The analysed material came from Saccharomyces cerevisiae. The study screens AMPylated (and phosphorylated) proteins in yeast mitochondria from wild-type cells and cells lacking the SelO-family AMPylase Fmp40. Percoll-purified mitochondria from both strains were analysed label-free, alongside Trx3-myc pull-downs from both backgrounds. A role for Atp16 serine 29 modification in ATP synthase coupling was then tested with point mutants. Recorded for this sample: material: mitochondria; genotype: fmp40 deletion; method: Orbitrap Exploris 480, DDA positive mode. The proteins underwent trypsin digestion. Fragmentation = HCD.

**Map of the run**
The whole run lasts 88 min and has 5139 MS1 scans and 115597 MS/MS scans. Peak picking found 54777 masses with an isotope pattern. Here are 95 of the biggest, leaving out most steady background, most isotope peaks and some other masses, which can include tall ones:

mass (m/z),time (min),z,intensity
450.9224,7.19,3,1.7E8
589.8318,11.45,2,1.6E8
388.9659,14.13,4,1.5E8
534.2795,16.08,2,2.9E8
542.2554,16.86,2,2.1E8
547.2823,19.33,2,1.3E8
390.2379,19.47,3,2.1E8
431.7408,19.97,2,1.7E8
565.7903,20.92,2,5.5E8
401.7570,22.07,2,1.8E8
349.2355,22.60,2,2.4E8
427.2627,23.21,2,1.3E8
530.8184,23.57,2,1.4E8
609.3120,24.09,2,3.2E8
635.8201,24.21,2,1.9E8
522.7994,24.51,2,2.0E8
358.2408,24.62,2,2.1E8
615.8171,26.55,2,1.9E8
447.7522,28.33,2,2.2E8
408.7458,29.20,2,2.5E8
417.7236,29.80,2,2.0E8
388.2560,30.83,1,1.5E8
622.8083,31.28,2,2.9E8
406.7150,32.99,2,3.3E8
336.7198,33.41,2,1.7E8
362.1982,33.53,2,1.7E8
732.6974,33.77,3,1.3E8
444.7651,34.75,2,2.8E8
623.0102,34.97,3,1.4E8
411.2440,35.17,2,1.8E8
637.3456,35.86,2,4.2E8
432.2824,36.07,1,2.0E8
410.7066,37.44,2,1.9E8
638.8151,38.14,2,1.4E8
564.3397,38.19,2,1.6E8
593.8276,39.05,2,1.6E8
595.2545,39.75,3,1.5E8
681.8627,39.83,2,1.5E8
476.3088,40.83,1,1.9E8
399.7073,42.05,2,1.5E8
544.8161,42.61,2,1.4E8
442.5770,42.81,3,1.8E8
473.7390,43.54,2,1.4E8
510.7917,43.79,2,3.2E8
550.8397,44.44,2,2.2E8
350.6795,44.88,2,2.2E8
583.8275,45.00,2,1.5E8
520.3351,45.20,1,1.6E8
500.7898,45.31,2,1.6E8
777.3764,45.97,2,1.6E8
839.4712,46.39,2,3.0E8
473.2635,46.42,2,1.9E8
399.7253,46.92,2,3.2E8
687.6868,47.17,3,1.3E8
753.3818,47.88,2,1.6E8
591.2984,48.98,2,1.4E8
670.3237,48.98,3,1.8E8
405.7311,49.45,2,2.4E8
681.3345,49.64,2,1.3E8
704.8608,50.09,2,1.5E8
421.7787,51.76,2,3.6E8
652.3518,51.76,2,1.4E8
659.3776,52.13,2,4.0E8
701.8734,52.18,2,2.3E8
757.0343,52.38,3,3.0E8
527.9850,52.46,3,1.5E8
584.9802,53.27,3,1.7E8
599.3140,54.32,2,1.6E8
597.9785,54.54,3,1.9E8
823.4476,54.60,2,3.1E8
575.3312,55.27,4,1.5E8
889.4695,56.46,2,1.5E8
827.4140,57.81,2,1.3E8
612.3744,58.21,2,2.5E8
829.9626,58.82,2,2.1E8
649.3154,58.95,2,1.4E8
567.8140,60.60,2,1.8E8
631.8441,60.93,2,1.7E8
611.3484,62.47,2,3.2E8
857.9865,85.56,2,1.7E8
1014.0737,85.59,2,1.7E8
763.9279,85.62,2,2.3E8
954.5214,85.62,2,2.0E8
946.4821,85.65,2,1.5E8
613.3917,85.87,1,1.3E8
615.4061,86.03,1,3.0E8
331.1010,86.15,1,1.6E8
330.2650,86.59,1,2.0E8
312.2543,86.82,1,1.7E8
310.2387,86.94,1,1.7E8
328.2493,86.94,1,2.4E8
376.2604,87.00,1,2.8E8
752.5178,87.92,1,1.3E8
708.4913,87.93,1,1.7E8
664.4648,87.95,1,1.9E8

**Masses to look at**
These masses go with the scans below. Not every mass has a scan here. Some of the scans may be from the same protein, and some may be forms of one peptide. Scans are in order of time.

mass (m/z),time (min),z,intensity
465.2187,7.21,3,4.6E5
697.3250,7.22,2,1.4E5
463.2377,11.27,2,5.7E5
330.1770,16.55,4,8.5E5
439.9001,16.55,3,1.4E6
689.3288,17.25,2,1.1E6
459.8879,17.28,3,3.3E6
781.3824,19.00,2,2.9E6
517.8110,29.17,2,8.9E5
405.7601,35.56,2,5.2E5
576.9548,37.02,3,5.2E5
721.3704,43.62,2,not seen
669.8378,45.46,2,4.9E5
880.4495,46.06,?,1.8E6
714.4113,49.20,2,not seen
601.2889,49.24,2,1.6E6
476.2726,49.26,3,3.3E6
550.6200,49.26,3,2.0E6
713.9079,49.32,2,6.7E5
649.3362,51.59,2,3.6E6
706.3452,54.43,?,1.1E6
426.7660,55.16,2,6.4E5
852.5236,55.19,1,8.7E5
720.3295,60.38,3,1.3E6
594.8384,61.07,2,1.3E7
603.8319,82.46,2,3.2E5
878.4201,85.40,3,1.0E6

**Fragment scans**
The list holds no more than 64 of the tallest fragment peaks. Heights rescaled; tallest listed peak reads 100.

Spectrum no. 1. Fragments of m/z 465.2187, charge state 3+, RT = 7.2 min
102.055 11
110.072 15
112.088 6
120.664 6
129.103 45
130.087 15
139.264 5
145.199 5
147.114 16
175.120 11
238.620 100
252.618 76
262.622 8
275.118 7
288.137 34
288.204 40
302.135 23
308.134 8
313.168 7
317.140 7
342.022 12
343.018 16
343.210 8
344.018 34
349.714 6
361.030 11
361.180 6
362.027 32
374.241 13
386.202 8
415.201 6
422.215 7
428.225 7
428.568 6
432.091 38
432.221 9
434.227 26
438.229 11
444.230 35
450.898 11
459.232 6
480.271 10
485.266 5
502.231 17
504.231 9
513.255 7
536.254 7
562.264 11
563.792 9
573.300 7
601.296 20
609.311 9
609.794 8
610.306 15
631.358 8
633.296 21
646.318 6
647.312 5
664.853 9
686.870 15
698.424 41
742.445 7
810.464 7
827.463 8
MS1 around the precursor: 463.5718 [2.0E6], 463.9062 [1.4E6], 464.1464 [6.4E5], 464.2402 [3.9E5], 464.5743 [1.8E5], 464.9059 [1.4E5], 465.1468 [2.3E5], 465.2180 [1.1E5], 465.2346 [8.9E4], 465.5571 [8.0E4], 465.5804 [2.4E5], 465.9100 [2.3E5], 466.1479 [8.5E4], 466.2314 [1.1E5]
Best hit: TERDVM(ox)ENDIR [probable, 90%]
Source protein: Tyrosine--tRNA ligase, mitochondrial (MSY1, P48527)
Peak annotations:
288.204 → y2
601.296 → b5
502.231 → b4
175.120 → y1
102.055 → immonium E
504.231 → y8 2+
386.202 → y3-NH3
573.300 → a5
646.318 → y5
112.088 → immonium R-NH3

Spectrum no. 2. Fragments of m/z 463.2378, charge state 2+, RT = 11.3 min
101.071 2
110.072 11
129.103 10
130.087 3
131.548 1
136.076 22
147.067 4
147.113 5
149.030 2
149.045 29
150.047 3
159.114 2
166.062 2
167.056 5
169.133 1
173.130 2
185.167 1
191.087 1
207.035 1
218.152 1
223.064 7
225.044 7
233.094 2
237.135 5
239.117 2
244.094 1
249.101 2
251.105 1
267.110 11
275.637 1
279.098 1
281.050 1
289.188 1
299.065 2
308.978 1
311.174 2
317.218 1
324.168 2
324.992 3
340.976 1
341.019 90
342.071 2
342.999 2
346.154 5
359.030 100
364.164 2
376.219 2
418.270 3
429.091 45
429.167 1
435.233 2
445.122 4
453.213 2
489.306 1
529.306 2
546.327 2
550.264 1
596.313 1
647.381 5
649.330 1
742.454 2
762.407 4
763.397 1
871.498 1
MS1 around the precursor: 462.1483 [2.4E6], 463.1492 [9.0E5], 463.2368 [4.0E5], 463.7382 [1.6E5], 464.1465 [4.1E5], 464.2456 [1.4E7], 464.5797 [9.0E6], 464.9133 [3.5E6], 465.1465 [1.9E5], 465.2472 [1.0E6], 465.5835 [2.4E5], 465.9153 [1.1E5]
Best hit: YDGTLSAAK [probable, 90%]
Source protein: Tyrosine--tRNA ligase, mitochondrial (MSY1, P48527)
Peak annotations:
136.076 → immonium Y
129.103 → y1-H2O
147.113 → y1
647.381 → y7
762.407 → y8
130.087 → y1-NH3
376.219 → y4
550.264 → b5
251.105 → a2
289.188 → y3
218.152 → y2
279.098 → b2
489.306 → y5

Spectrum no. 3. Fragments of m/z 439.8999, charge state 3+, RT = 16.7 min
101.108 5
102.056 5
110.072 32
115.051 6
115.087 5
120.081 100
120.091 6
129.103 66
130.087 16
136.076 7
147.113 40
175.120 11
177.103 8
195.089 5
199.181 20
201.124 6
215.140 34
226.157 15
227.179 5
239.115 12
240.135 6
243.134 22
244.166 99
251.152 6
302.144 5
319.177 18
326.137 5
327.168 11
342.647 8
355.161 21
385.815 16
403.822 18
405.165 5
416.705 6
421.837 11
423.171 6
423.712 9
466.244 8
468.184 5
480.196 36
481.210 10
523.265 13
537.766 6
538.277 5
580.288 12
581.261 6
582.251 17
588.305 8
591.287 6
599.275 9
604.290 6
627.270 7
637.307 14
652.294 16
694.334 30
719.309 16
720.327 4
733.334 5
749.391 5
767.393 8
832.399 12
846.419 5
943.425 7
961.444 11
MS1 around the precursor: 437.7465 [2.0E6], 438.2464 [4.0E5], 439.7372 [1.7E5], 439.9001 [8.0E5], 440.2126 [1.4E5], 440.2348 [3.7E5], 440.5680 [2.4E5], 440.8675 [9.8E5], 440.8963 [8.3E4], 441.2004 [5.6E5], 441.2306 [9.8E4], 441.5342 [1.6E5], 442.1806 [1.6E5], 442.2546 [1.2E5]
Best hit: LELHTHDIDPK [probable, 90%]
Source protein: Putative pterin-4-alpha-carbinolamine dehydratase (YHL018W, P38744)
Peak annotations:
244.166 → y2
129.103 → y1-H2O
147.113 → y1
215.140 → a2
110.072 → immonium H
243.134 → b2
130.087 → y1-NH3
226.157 → y2-H2O
423.712 → b7 2+
537.766 → b9 2+
101.108 → immonium K
846.419 → b7
538.277 → y9 2+
102.056 → immonium E
Probable co-eluting peptide: HGGGGGGFGGGGFGSR/3 at m/z 440.87, with y1 175.120, b2 195.089, y4 466.244, b7 480.196, y5 523.265, y6 580.288, y7 637.307, y8 694.334

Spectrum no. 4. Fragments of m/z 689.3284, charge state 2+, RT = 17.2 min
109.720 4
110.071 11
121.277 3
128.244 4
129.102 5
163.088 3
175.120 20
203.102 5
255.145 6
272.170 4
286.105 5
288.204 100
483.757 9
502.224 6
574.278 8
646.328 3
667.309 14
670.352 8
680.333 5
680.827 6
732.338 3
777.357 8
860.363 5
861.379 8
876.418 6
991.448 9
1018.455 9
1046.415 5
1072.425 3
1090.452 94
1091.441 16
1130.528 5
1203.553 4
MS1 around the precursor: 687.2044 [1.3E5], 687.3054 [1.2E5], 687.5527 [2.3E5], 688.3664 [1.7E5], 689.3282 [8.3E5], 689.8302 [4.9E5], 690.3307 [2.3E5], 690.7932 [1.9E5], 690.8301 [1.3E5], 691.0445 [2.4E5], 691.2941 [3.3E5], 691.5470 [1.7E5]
Compared with scan 1, the neutral mass is about 15.99 Da lighter. Recurring here: scan 1's b4, y1, y2 and y5.
Best hit: TERDVMENDIR [confident, 99%]
Source protein: Tyrosine--tRNA ligase, mitochondrial (MSY1, P48527)
Peak annotations:
288.204 → y2
1090.452 → b9
175.120 → y1
991.448 → y8
861.379 → b7
777.357 → y6
574.278 → y9 2+
876.418 → y7
502.224 → b4
680.333 → precursor-H2O 2+
1130.528 → y9-NH3
203.102 → a2
1203.553 → b10
1072.425 → b9-H2O
646.328 → y5
732.338 → b6

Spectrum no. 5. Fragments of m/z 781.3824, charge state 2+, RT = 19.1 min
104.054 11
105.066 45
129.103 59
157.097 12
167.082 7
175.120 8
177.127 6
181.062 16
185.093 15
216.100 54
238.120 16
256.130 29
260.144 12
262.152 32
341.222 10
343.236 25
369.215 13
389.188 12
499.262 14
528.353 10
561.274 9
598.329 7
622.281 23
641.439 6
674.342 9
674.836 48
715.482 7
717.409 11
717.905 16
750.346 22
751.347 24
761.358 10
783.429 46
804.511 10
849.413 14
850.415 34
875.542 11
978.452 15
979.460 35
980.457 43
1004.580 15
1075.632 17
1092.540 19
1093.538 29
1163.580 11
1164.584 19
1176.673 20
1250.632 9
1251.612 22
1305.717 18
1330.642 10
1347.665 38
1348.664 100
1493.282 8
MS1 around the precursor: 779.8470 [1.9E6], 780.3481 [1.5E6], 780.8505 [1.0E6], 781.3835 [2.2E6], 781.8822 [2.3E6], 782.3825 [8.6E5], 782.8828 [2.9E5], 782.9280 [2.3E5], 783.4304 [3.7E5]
Best hit: SQPSALEVQGTSDSR [confident, 99%]
Source protein: Tyrosine--tRNA ligase, mitochondrial (MSY1, P48527)
Peak annotations:
216.100 → b2
262.152 → y2
622.281 → y6
750.346 → y7
978.452 → y9
849.413 → y8
175.120 → y1

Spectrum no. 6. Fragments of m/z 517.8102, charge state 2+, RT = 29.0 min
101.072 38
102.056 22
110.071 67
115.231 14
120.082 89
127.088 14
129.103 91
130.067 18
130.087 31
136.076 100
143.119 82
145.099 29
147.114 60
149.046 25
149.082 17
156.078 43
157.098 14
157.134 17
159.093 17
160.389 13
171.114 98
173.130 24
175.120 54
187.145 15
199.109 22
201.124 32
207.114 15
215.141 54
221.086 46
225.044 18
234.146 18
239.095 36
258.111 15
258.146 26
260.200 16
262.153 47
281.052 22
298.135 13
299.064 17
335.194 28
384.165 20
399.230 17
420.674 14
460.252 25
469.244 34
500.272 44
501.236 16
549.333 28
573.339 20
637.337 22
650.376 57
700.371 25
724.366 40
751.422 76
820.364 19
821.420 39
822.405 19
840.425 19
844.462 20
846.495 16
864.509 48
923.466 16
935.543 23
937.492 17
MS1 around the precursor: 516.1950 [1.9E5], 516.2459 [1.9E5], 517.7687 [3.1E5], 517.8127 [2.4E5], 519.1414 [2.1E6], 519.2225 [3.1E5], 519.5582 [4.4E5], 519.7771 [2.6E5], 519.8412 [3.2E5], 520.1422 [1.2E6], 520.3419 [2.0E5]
Best hit: VALTTTLTSK [confident, 99%]
Source protein: Genetic interactor of prohibitin 5, mitochondrial (GEP5, Q12393)
Peak annotations:
171.114 → b2
129.103 → y1-H2O
143.119 → a2
751.422 → y7
147.114 → y1
650.376 → y6
864.509 → y8
130.087 → y1-NH3
549.333 → y5
335.194 → y3
935.543 → y9
234.146 → y2
846.495 → y8-H2O

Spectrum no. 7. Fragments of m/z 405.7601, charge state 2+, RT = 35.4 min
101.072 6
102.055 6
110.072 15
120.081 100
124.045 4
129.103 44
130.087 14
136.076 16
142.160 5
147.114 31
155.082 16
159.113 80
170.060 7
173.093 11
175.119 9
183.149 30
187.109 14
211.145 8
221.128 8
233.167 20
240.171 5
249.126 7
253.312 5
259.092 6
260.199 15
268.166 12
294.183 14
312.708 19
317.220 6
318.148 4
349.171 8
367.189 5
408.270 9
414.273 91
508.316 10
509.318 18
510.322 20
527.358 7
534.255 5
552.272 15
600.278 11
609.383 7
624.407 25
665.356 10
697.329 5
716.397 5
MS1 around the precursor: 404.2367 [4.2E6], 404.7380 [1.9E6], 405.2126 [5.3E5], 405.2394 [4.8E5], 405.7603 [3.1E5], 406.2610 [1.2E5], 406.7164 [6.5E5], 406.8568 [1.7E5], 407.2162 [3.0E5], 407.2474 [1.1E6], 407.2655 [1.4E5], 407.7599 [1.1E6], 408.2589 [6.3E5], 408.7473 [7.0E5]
Best hit: SVPIPGIK [confident, 99%]
Source protein: Mitochondrial transcription factor 1 (MTF1, P14908)
Peak annotations:
414.273 → y4
159.113 → a2
129.103 → y1-H2O
147.114 → y1
183.149 → int(PI-CO)
624.407 → y6
312.708 → y6 2+
155.082 → int(PG)
260.199 → y2
187.109 → b2
130.087 → y1-NH3
268.166 → int(IPG)
211.145 → int(PI)
527.358 → y5
317.220 → y3

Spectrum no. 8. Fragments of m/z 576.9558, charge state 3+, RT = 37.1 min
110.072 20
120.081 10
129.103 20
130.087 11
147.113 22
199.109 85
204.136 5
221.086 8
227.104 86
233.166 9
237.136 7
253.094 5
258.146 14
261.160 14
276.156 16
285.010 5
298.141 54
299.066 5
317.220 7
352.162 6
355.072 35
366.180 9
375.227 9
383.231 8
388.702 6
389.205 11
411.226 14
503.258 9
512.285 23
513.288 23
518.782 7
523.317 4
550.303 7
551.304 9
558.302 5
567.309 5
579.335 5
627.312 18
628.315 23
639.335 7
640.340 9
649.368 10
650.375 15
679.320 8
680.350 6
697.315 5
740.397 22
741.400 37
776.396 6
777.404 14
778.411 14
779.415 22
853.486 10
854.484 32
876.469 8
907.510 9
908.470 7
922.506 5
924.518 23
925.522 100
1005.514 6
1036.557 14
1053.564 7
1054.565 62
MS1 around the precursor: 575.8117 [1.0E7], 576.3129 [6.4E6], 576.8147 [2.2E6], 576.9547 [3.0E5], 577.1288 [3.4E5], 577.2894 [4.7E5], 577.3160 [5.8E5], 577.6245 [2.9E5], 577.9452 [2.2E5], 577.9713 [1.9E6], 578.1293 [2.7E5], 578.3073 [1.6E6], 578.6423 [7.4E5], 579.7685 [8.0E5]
Best hit: IFVPEVQSSDHIN(deam)DK [unlikely, 25%]
Source protein: Mitochondrial transcription factor 1 (MTF1, P14908), if the peptide is right
Peak annotations:
147.113 → y1
110.072 → immonium H
129.103 → y1-H2O
627.312 → y5
261.160 → b2
130.087 → y1-NH3
120.081 → immonium F
233.166 → a2

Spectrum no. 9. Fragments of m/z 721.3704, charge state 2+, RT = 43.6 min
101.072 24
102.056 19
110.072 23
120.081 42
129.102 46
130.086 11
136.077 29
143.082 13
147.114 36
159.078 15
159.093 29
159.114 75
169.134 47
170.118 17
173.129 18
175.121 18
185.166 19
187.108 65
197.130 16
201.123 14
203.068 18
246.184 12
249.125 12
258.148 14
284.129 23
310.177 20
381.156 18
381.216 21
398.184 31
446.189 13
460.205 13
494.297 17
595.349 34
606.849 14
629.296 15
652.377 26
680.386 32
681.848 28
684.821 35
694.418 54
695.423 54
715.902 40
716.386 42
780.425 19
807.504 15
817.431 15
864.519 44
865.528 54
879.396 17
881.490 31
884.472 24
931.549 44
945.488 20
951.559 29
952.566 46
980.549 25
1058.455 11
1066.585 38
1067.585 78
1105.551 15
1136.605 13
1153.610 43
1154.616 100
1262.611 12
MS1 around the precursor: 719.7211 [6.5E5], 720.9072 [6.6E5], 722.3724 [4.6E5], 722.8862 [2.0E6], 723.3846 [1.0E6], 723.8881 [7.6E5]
Best hit: NPWVQTPPSLM(ox)R [probable, 85%]
Source protein: Genetic interactor of prohibitin 5, mitochondrial (GEP5, Q12393)
Peak annotations:
716.386 → y6
398.184 → b3
881.490 → y8-CH4SO
159.093 → immonium W
101.072 → immonium Q
945.488 → y8
381.156 → b3-NH3
175.121 → y1
817.431 → y7

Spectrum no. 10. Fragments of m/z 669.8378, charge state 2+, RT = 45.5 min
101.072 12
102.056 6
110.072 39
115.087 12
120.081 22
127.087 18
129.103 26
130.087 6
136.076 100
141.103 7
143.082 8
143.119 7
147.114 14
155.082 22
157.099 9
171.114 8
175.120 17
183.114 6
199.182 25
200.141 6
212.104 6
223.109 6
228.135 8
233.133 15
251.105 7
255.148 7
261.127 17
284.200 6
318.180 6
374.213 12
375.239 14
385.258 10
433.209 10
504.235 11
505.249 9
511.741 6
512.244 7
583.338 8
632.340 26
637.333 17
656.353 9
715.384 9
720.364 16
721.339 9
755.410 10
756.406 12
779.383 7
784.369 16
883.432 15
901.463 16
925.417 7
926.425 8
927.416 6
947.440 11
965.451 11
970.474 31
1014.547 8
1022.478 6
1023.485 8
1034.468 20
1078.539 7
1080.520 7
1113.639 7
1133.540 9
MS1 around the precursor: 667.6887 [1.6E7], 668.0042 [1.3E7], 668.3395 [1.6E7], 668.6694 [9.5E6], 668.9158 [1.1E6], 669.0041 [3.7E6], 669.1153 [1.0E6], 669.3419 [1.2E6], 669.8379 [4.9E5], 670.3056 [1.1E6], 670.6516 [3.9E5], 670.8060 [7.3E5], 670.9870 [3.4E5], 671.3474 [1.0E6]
Best hit: M(ox)LLWM(ox)PSTTAR [probable, 90%]
Source protein: Mitochondrial transcription factor 1 (MTF1, P14908)
Peak annotations:
632.340 → y6
261.127 → b2
175.120 → y1
901.463 → y8-CH4SO
233.133 → a2
374.213 → b3
947.440 → y8-H2O
965.451 → y8
1014.547 → y9-CH4SO
779.383 → y7
1078.539 → y9

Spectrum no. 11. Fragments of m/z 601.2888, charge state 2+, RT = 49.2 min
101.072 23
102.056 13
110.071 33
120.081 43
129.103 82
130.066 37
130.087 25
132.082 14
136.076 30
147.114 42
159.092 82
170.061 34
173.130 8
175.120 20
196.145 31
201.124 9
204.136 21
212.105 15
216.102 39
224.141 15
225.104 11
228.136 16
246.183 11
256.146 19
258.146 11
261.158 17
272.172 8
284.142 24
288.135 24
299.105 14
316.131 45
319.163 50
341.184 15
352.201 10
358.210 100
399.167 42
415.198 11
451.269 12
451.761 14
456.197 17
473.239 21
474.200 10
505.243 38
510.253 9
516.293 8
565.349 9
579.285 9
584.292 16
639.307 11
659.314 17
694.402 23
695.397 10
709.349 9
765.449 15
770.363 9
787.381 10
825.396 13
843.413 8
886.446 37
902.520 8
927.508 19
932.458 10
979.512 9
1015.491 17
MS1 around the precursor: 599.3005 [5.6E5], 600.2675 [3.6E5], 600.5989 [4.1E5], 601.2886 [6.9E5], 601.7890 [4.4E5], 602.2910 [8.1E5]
Best hit: WEVQWDPNK [confident, 99%]
Source protein: Putative pterin-4-alpha-carbinolamine dehydratase (YHL018W, P38744)
Peak annotations:
358.210 → y3
129.103 → y1-H2O
159.092 → immonium W
316.131 → b2
147.114 → y1
399.167 → int(WDP)
886.446 → y7
130.087 → y1-NH3
288.135 → a2
101.072 → immonium Q
473.239 → y4
261.158 → y2
1015.491 → y8
659.314 → y5
341.184 → y3-NH3
102.056 → immonium E
415.198 → b3
787.381 → y6

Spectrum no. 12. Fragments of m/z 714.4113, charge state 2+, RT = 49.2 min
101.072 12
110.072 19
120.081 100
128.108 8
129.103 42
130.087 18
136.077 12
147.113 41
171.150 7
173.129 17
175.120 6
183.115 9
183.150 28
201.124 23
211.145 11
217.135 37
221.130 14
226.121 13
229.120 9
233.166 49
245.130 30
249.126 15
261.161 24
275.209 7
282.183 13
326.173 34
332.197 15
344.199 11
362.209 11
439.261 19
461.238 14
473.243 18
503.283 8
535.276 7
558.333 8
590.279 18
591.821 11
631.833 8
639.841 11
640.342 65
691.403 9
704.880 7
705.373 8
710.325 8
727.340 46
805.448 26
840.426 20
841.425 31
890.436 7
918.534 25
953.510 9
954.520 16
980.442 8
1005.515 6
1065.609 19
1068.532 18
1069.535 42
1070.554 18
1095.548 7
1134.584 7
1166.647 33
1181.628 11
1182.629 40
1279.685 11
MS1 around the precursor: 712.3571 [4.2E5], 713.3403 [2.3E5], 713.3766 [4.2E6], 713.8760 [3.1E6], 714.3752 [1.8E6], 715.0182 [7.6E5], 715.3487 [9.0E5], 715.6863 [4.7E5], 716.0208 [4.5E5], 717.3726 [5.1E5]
Best hit: IFTFLNSSEIKK via the M+1 peak [probable, 90%]
Source protein: Tyrosine--tRNA ligase, mitochondrial (MSY1, P48527)
Peak annotations:
120.081 → immonium F
233.166 → a2
129.103 → y1-H2O
147.113 → y1
1166.647 → y10
805.448 → y7
918.534 → y8
261.161 → b2
1065.609 → y9
130.087 → y1-NH3
344.199 → b3-H2O
362.209 → b3
691.403 → y6
275.209 → y2
1134.584 → b10-H2O

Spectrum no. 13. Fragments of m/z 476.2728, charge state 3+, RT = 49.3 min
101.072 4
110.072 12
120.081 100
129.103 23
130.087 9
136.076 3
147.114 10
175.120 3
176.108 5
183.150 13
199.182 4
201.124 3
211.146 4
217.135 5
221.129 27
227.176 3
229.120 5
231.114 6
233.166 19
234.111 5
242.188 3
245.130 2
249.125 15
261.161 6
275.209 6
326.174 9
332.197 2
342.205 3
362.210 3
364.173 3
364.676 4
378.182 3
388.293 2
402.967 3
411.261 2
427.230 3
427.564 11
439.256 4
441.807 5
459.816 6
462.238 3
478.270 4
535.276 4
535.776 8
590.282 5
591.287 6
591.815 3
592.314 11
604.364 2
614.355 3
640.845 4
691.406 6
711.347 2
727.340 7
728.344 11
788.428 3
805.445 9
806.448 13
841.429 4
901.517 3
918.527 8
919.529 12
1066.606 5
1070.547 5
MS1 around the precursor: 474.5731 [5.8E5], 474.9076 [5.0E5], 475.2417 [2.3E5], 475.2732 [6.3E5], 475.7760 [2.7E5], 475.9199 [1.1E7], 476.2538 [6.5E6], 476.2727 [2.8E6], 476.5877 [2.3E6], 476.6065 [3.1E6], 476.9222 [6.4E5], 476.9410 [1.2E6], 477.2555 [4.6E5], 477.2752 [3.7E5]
Best hit: IFTFLNSSEIKK [confident, 99%]
Source protein: Tyrosine--tRNA ligase, mitochondrial (MSY1, P48527)
Peak annotations:
120.081 → immonium F
129.103 → y1-H2O
233.166 → a2
147.114 → y1
805.445 → y7
130.087 → y1-NH3
918.527 → y8
691.406 → y6
261.161 → b2
275.209 → y2
640.845 → b11 2+
788.428 → y7-NH3
462.238 → int(FLNS)
362.210 → b3
388.293 → y3
604.364 → y5

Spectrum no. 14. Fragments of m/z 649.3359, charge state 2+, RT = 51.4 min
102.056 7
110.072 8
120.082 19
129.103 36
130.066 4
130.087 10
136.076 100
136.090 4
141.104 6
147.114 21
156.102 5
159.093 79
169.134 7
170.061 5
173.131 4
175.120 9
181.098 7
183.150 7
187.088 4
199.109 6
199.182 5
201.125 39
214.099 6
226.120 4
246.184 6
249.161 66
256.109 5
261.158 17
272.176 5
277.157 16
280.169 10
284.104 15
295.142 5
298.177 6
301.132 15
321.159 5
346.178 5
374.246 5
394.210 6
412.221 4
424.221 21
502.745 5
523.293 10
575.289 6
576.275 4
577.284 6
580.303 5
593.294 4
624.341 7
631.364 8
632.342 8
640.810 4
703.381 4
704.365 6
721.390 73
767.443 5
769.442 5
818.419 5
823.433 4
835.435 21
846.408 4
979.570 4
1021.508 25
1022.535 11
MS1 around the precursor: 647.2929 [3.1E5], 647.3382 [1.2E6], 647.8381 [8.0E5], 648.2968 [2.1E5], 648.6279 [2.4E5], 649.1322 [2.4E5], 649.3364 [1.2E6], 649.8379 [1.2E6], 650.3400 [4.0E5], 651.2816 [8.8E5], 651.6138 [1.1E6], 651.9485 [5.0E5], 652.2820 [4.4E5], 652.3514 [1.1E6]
Best hit: YLWNPTVYNK [confident, 99%]
Source protein: Mitochondrial transcription factor 1 (MTF1, P14908)
Peak annotations:
136.076 → immonium Y
159.093 → immonium W
721.390 → y6
249.161 → a2
201.125 → int(TV)
129.103 → y1-H2O
1021.508 → y8
424.221 → y3
147.114 → y1
835.435 → y7
261.158 → y2
277.157 → b2
301.132 → int(WN)
280.169 → int(PTV-H2O)
523.293 → y4
130.087 → y1-NH3
624.341 → y5
181.098 → int(PT-H2O)
298.177 → int(PTV)
577.284 → b4
704.365 → y6-NH3
199.109 → int(PT)
575.289 → int(PTVYN)
818.419 → y7-NH3
502.745 → y8-NH3 2+
703.381 → y6-H2O
173.131 → int(TV-CO)
412.221 → int(NPTV)

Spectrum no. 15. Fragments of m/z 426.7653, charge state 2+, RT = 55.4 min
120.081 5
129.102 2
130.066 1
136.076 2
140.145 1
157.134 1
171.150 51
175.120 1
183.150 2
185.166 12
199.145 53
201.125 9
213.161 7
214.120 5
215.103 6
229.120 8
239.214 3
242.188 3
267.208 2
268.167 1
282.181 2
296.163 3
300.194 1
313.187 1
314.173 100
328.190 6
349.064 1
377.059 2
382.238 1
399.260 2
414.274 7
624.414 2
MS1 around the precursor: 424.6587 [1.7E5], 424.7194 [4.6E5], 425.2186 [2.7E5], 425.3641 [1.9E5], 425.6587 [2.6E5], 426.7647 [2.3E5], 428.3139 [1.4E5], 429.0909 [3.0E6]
Against scan 7, this peptide measures about 42.01 Da heavier. The peaks in common include scan 7's y4 and y6. Moved by the same mass: that scan's b2 to 229.120.
Best hit: (ac)-SVPIPGIK [probable, 90%]
Source protein: Mitochondrial transcription factor 1 (MTF1, P14908)
Peak annotations:
201.125 → a2
229.120 → b2
414.274 → y4
242.188 → y2-H2O
624.414 → y6
129.102 → y1-H2O
300.194 → y3-NH3

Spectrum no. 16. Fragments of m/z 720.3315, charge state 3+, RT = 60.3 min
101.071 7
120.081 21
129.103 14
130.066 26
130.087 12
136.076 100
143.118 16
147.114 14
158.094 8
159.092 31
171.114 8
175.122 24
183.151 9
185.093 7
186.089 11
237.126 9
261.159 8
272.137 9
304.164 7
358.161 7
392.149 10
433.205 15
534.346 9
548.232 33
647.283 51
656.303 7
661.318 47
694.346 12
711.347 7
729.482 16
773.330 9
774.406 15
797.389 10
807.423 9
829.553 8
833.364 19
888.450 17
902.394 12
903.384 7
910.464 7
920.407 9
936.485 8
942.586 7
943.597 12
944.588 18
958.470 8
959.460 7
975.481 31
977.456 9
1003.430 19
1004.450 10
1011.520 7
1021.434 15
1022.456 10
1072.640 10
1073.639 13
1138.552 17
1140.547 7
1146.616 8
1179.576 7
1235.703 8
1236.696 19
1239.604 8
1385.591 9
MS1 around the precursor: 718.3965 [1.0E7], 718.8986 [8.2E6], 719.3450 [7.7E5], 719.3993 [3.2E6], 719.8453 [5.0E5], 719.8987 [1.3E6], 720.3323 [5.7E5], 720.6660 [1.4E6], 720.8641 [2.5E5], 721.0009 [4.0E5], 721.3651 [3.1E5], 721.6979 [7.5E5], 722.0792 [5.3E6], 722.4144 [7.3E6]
Best hit: RDPYDWSTYSNLIDEER [confident, 99%]
Source protein: Mitochondrial transcription factor 1 (MTF1, P14908)
Peak annotations:
136.076 → immonium Y
647.283 → b5
661.318 → y5
548.232 → y4
975.481 → y8
159.092 → immonium W
175.122 → y1
833.364 → b6
1003.430 → b8-H2O
1138.552 → y9
888.450 → y7
433.205 → y3
1021.434 → b8
774.406 → y6
902.394 → b7-H2O
797.389 → b13-H2O 2+
272.137 → b2
920.407 → b7
1385.591 → b11
958.470 → y8-NH3
1239.604 → y10
158.094 → y1-NH3
358.161 → int(IDE)
903.384 → b7-NH3
304.164 → y2

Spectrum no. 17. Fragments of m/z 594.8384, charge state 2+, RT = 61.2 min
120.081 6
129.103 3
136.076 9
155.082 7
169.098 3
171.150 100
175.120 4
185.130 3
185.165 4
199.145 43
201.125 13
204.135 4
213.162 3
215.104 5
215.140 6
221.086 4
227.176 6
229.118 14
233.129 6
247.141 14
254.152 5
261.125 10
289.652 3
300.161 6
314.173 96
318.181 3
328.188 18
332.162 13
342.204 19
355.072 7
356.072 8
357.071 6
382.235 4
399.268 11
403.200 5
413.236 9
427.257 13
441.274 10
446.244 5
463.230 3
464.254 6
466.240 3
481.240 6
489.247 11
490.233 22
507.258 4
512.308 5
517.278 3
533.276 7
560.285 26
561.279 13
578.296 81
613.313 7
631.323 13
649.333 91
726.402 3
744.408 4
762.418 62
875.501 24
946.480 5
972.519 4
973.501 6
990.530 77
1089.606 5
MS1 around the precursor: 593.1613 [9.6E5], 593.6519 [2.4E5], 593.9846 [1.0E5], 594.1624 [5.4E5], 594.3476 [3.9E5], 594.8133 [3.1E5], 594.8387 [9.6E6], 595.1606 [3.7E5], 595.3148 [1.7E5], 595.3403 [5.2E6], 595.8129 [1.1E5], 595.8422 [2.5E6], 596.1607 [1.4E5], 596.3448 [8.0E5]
Best hit: none found

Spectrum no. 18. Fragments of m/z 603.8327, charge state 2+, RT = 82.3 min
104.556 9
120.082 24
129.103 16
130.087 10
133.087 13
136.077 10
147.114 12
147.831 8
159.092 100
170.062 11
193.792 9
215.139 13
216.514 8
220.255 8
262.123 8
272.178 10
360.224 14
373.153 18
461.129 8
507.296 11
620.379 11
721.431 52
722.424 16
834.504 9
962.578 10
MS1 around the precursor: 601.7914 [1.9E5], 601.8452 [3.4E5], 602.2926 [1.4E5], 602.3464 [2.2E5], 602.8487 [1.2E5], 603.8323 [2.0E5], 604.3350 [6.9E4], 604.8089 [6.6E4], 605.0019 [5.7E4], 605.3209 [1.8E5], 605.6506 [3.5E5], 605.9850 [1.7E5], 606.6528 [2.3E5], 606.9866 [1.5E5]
Best hit: ADWITLFNVK [confident, 99%]
Source protein: Genetic interactor of prohibitin 5, mitochondrial (GEP5, Q12393)
Peak annotations:
159.092 → immonium W
721.431 → y6
120.082 → immonium F
373.153 → b3
129.103 → y1-H2O
360.224 → y3
215.139 → int(IT)
147.114 → y1
507.296 → y4
620.379 → y5
130.087 → y1-NH3
834.504 → y7

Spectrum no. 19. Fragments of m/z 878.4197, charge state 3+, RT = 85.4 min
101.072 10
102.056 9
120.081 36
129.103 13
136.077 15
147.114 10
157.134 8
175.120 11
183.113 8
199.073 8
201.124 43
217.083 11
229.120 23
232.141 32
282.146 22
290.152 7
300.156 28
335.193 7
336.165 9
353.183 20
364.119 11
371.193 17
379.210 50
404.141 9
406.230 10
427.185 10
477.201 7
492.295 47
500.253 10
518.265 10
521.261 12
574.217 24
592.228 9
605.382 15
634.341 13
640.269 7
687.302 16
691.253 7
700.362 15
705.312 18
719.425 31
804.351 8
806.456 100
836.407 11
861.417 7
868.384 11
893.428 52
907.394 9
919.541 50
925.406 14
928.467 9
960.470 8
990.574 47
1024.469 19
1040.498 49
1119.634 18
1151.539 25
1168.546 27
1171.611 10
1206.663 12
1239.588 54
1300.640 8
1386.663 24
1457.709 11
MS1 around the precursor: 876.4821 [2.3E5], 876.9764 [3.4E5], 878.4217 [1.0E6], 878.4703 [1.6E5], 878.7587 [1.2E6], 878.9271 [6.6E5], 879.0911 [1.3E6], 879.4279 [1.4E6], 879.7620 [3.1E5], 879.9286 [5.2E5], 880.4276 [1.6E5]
Best hit: EVTDM(ox)LYGVGSGSDSEALSNIIFGR [confident, 99%]
Source protein: Tyrosine--tRNA ligase, mitochondrial (MSY1, P48527)
Peak annotations:
806.456 → y7
919.541 → y8
379.210 → y3
990.574 → y9
492.295 → y4
201.124 → a2
120.081 → immonium F
232.141 → y2
719.425 → y6
574.217 → b5-H2O
229.120 → b2
1024.469 → b9
1119.634 → y10
705.312 → b6
687.302 → b6-H2O
605.382 → y5
136.077 → immonium Y
925.406 → b8
1206.663 → y11
364.119 → int(TDM(ox))
868.384 → b7
217.083 → int(TD)
175.120 → y1
427.185 → b4-H2O
102.056 → a1
907.394 → b8-H2O
592.228 → b5
960.470 → b9-CH4SO
199.073 → int(TD-H2O)
477.201 → int(TDM(ox)L)

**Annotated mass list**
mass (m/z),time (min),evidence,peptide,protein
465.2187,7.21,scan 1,TERDVM(ox)ENDIR,MSY1
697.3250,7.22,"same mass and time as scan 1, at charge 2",TERDVM(ox)ENDIR,MSY1
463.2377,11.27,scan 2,YDGTLSAAK,MSY1
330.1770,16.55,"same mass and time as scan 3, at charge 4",LELHTHDIDPK,YHL018W
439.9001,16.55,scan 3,LELHTHDIDPK,YHL018W
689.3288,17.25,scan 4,TERDVMENDIR,MSY1
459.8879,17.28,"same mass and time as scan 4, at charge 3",TERDVMENDIR,MSY1
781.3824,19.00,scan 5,SQPSALEVQGTSDSR,MSY1
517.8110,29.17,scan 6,VALTTTLTSK,GEP5
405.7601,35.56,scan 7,SVPIPGIK,MTF1
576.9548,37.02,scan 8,IFVPEVQSSDHIN(deam)DK (only a guess),"MTF1, if the peptide is right"
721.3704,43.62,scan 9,NPWVQTPPSLM(ox)R,GEP5
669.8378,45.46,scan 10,M(ox)LLWM(ox)PSTTAR,MTF1
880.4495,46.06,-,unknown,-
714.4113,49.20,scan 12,IFTFLNSSEIKK via the M+1 peak,MSY1
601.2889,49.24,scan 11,WEVQWDPNK,YHL018W
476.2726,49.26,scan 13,IFTFLNSSEIKK,MSY1
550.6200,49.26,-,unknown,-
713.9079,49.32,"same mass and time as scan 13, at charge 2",IFTFLNSSEIKK,MSY1
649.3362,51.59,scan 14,YLWNPTVYNK,MTF1
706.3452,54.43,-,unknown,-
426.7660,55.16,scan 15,(ac)-SVPIPGIK,MTF1
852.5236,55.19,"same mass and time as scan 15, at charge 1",(ac)-SVPIPGIK,MTF1
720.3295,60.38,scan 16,RDPYDWSTYSNLIDEER,MTF1
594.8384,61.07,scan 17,unknown,-
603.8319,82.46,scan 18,ADWITLFNVK,GEP5
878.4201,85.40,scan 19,EVTDM(ox)LYGVGSGSDSEALSNIIFGR,MSY1

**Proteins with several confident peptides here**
- Scans 1, 2, 4, 5, 12, 13 and 19: 5 peptides of Tyrosine--tRNA ligase, mitochondrial (MSY1, P48527). These scans cover residues 38-52, 139-149, 342-353 and 374-407 of its 492 residues.
- Scans 3 and 11: 2 peptides of Putative pterin-4-alpha-carbinolamine dehydratase (YHL018W, P38744). These scans cover residues 28-36 and 83-93 of its 120 residues.
- Scans 6, 9 and 18: 3 peptides of Genetic interactor of prohibitin 5, mitochondrial (GEP5, Q12393). These scans cover residues 24-33 and 133-154 of its 293 residues.
- Scans 7, 10, 14, 15 and 16: 4 peptides of Mitochondrial transcription factor 1 (MTF1, P14908). These scans cover residues 2-9, 22-31, 100-116 and 168-178 of its 341 residues. Scan 8 may belong here too.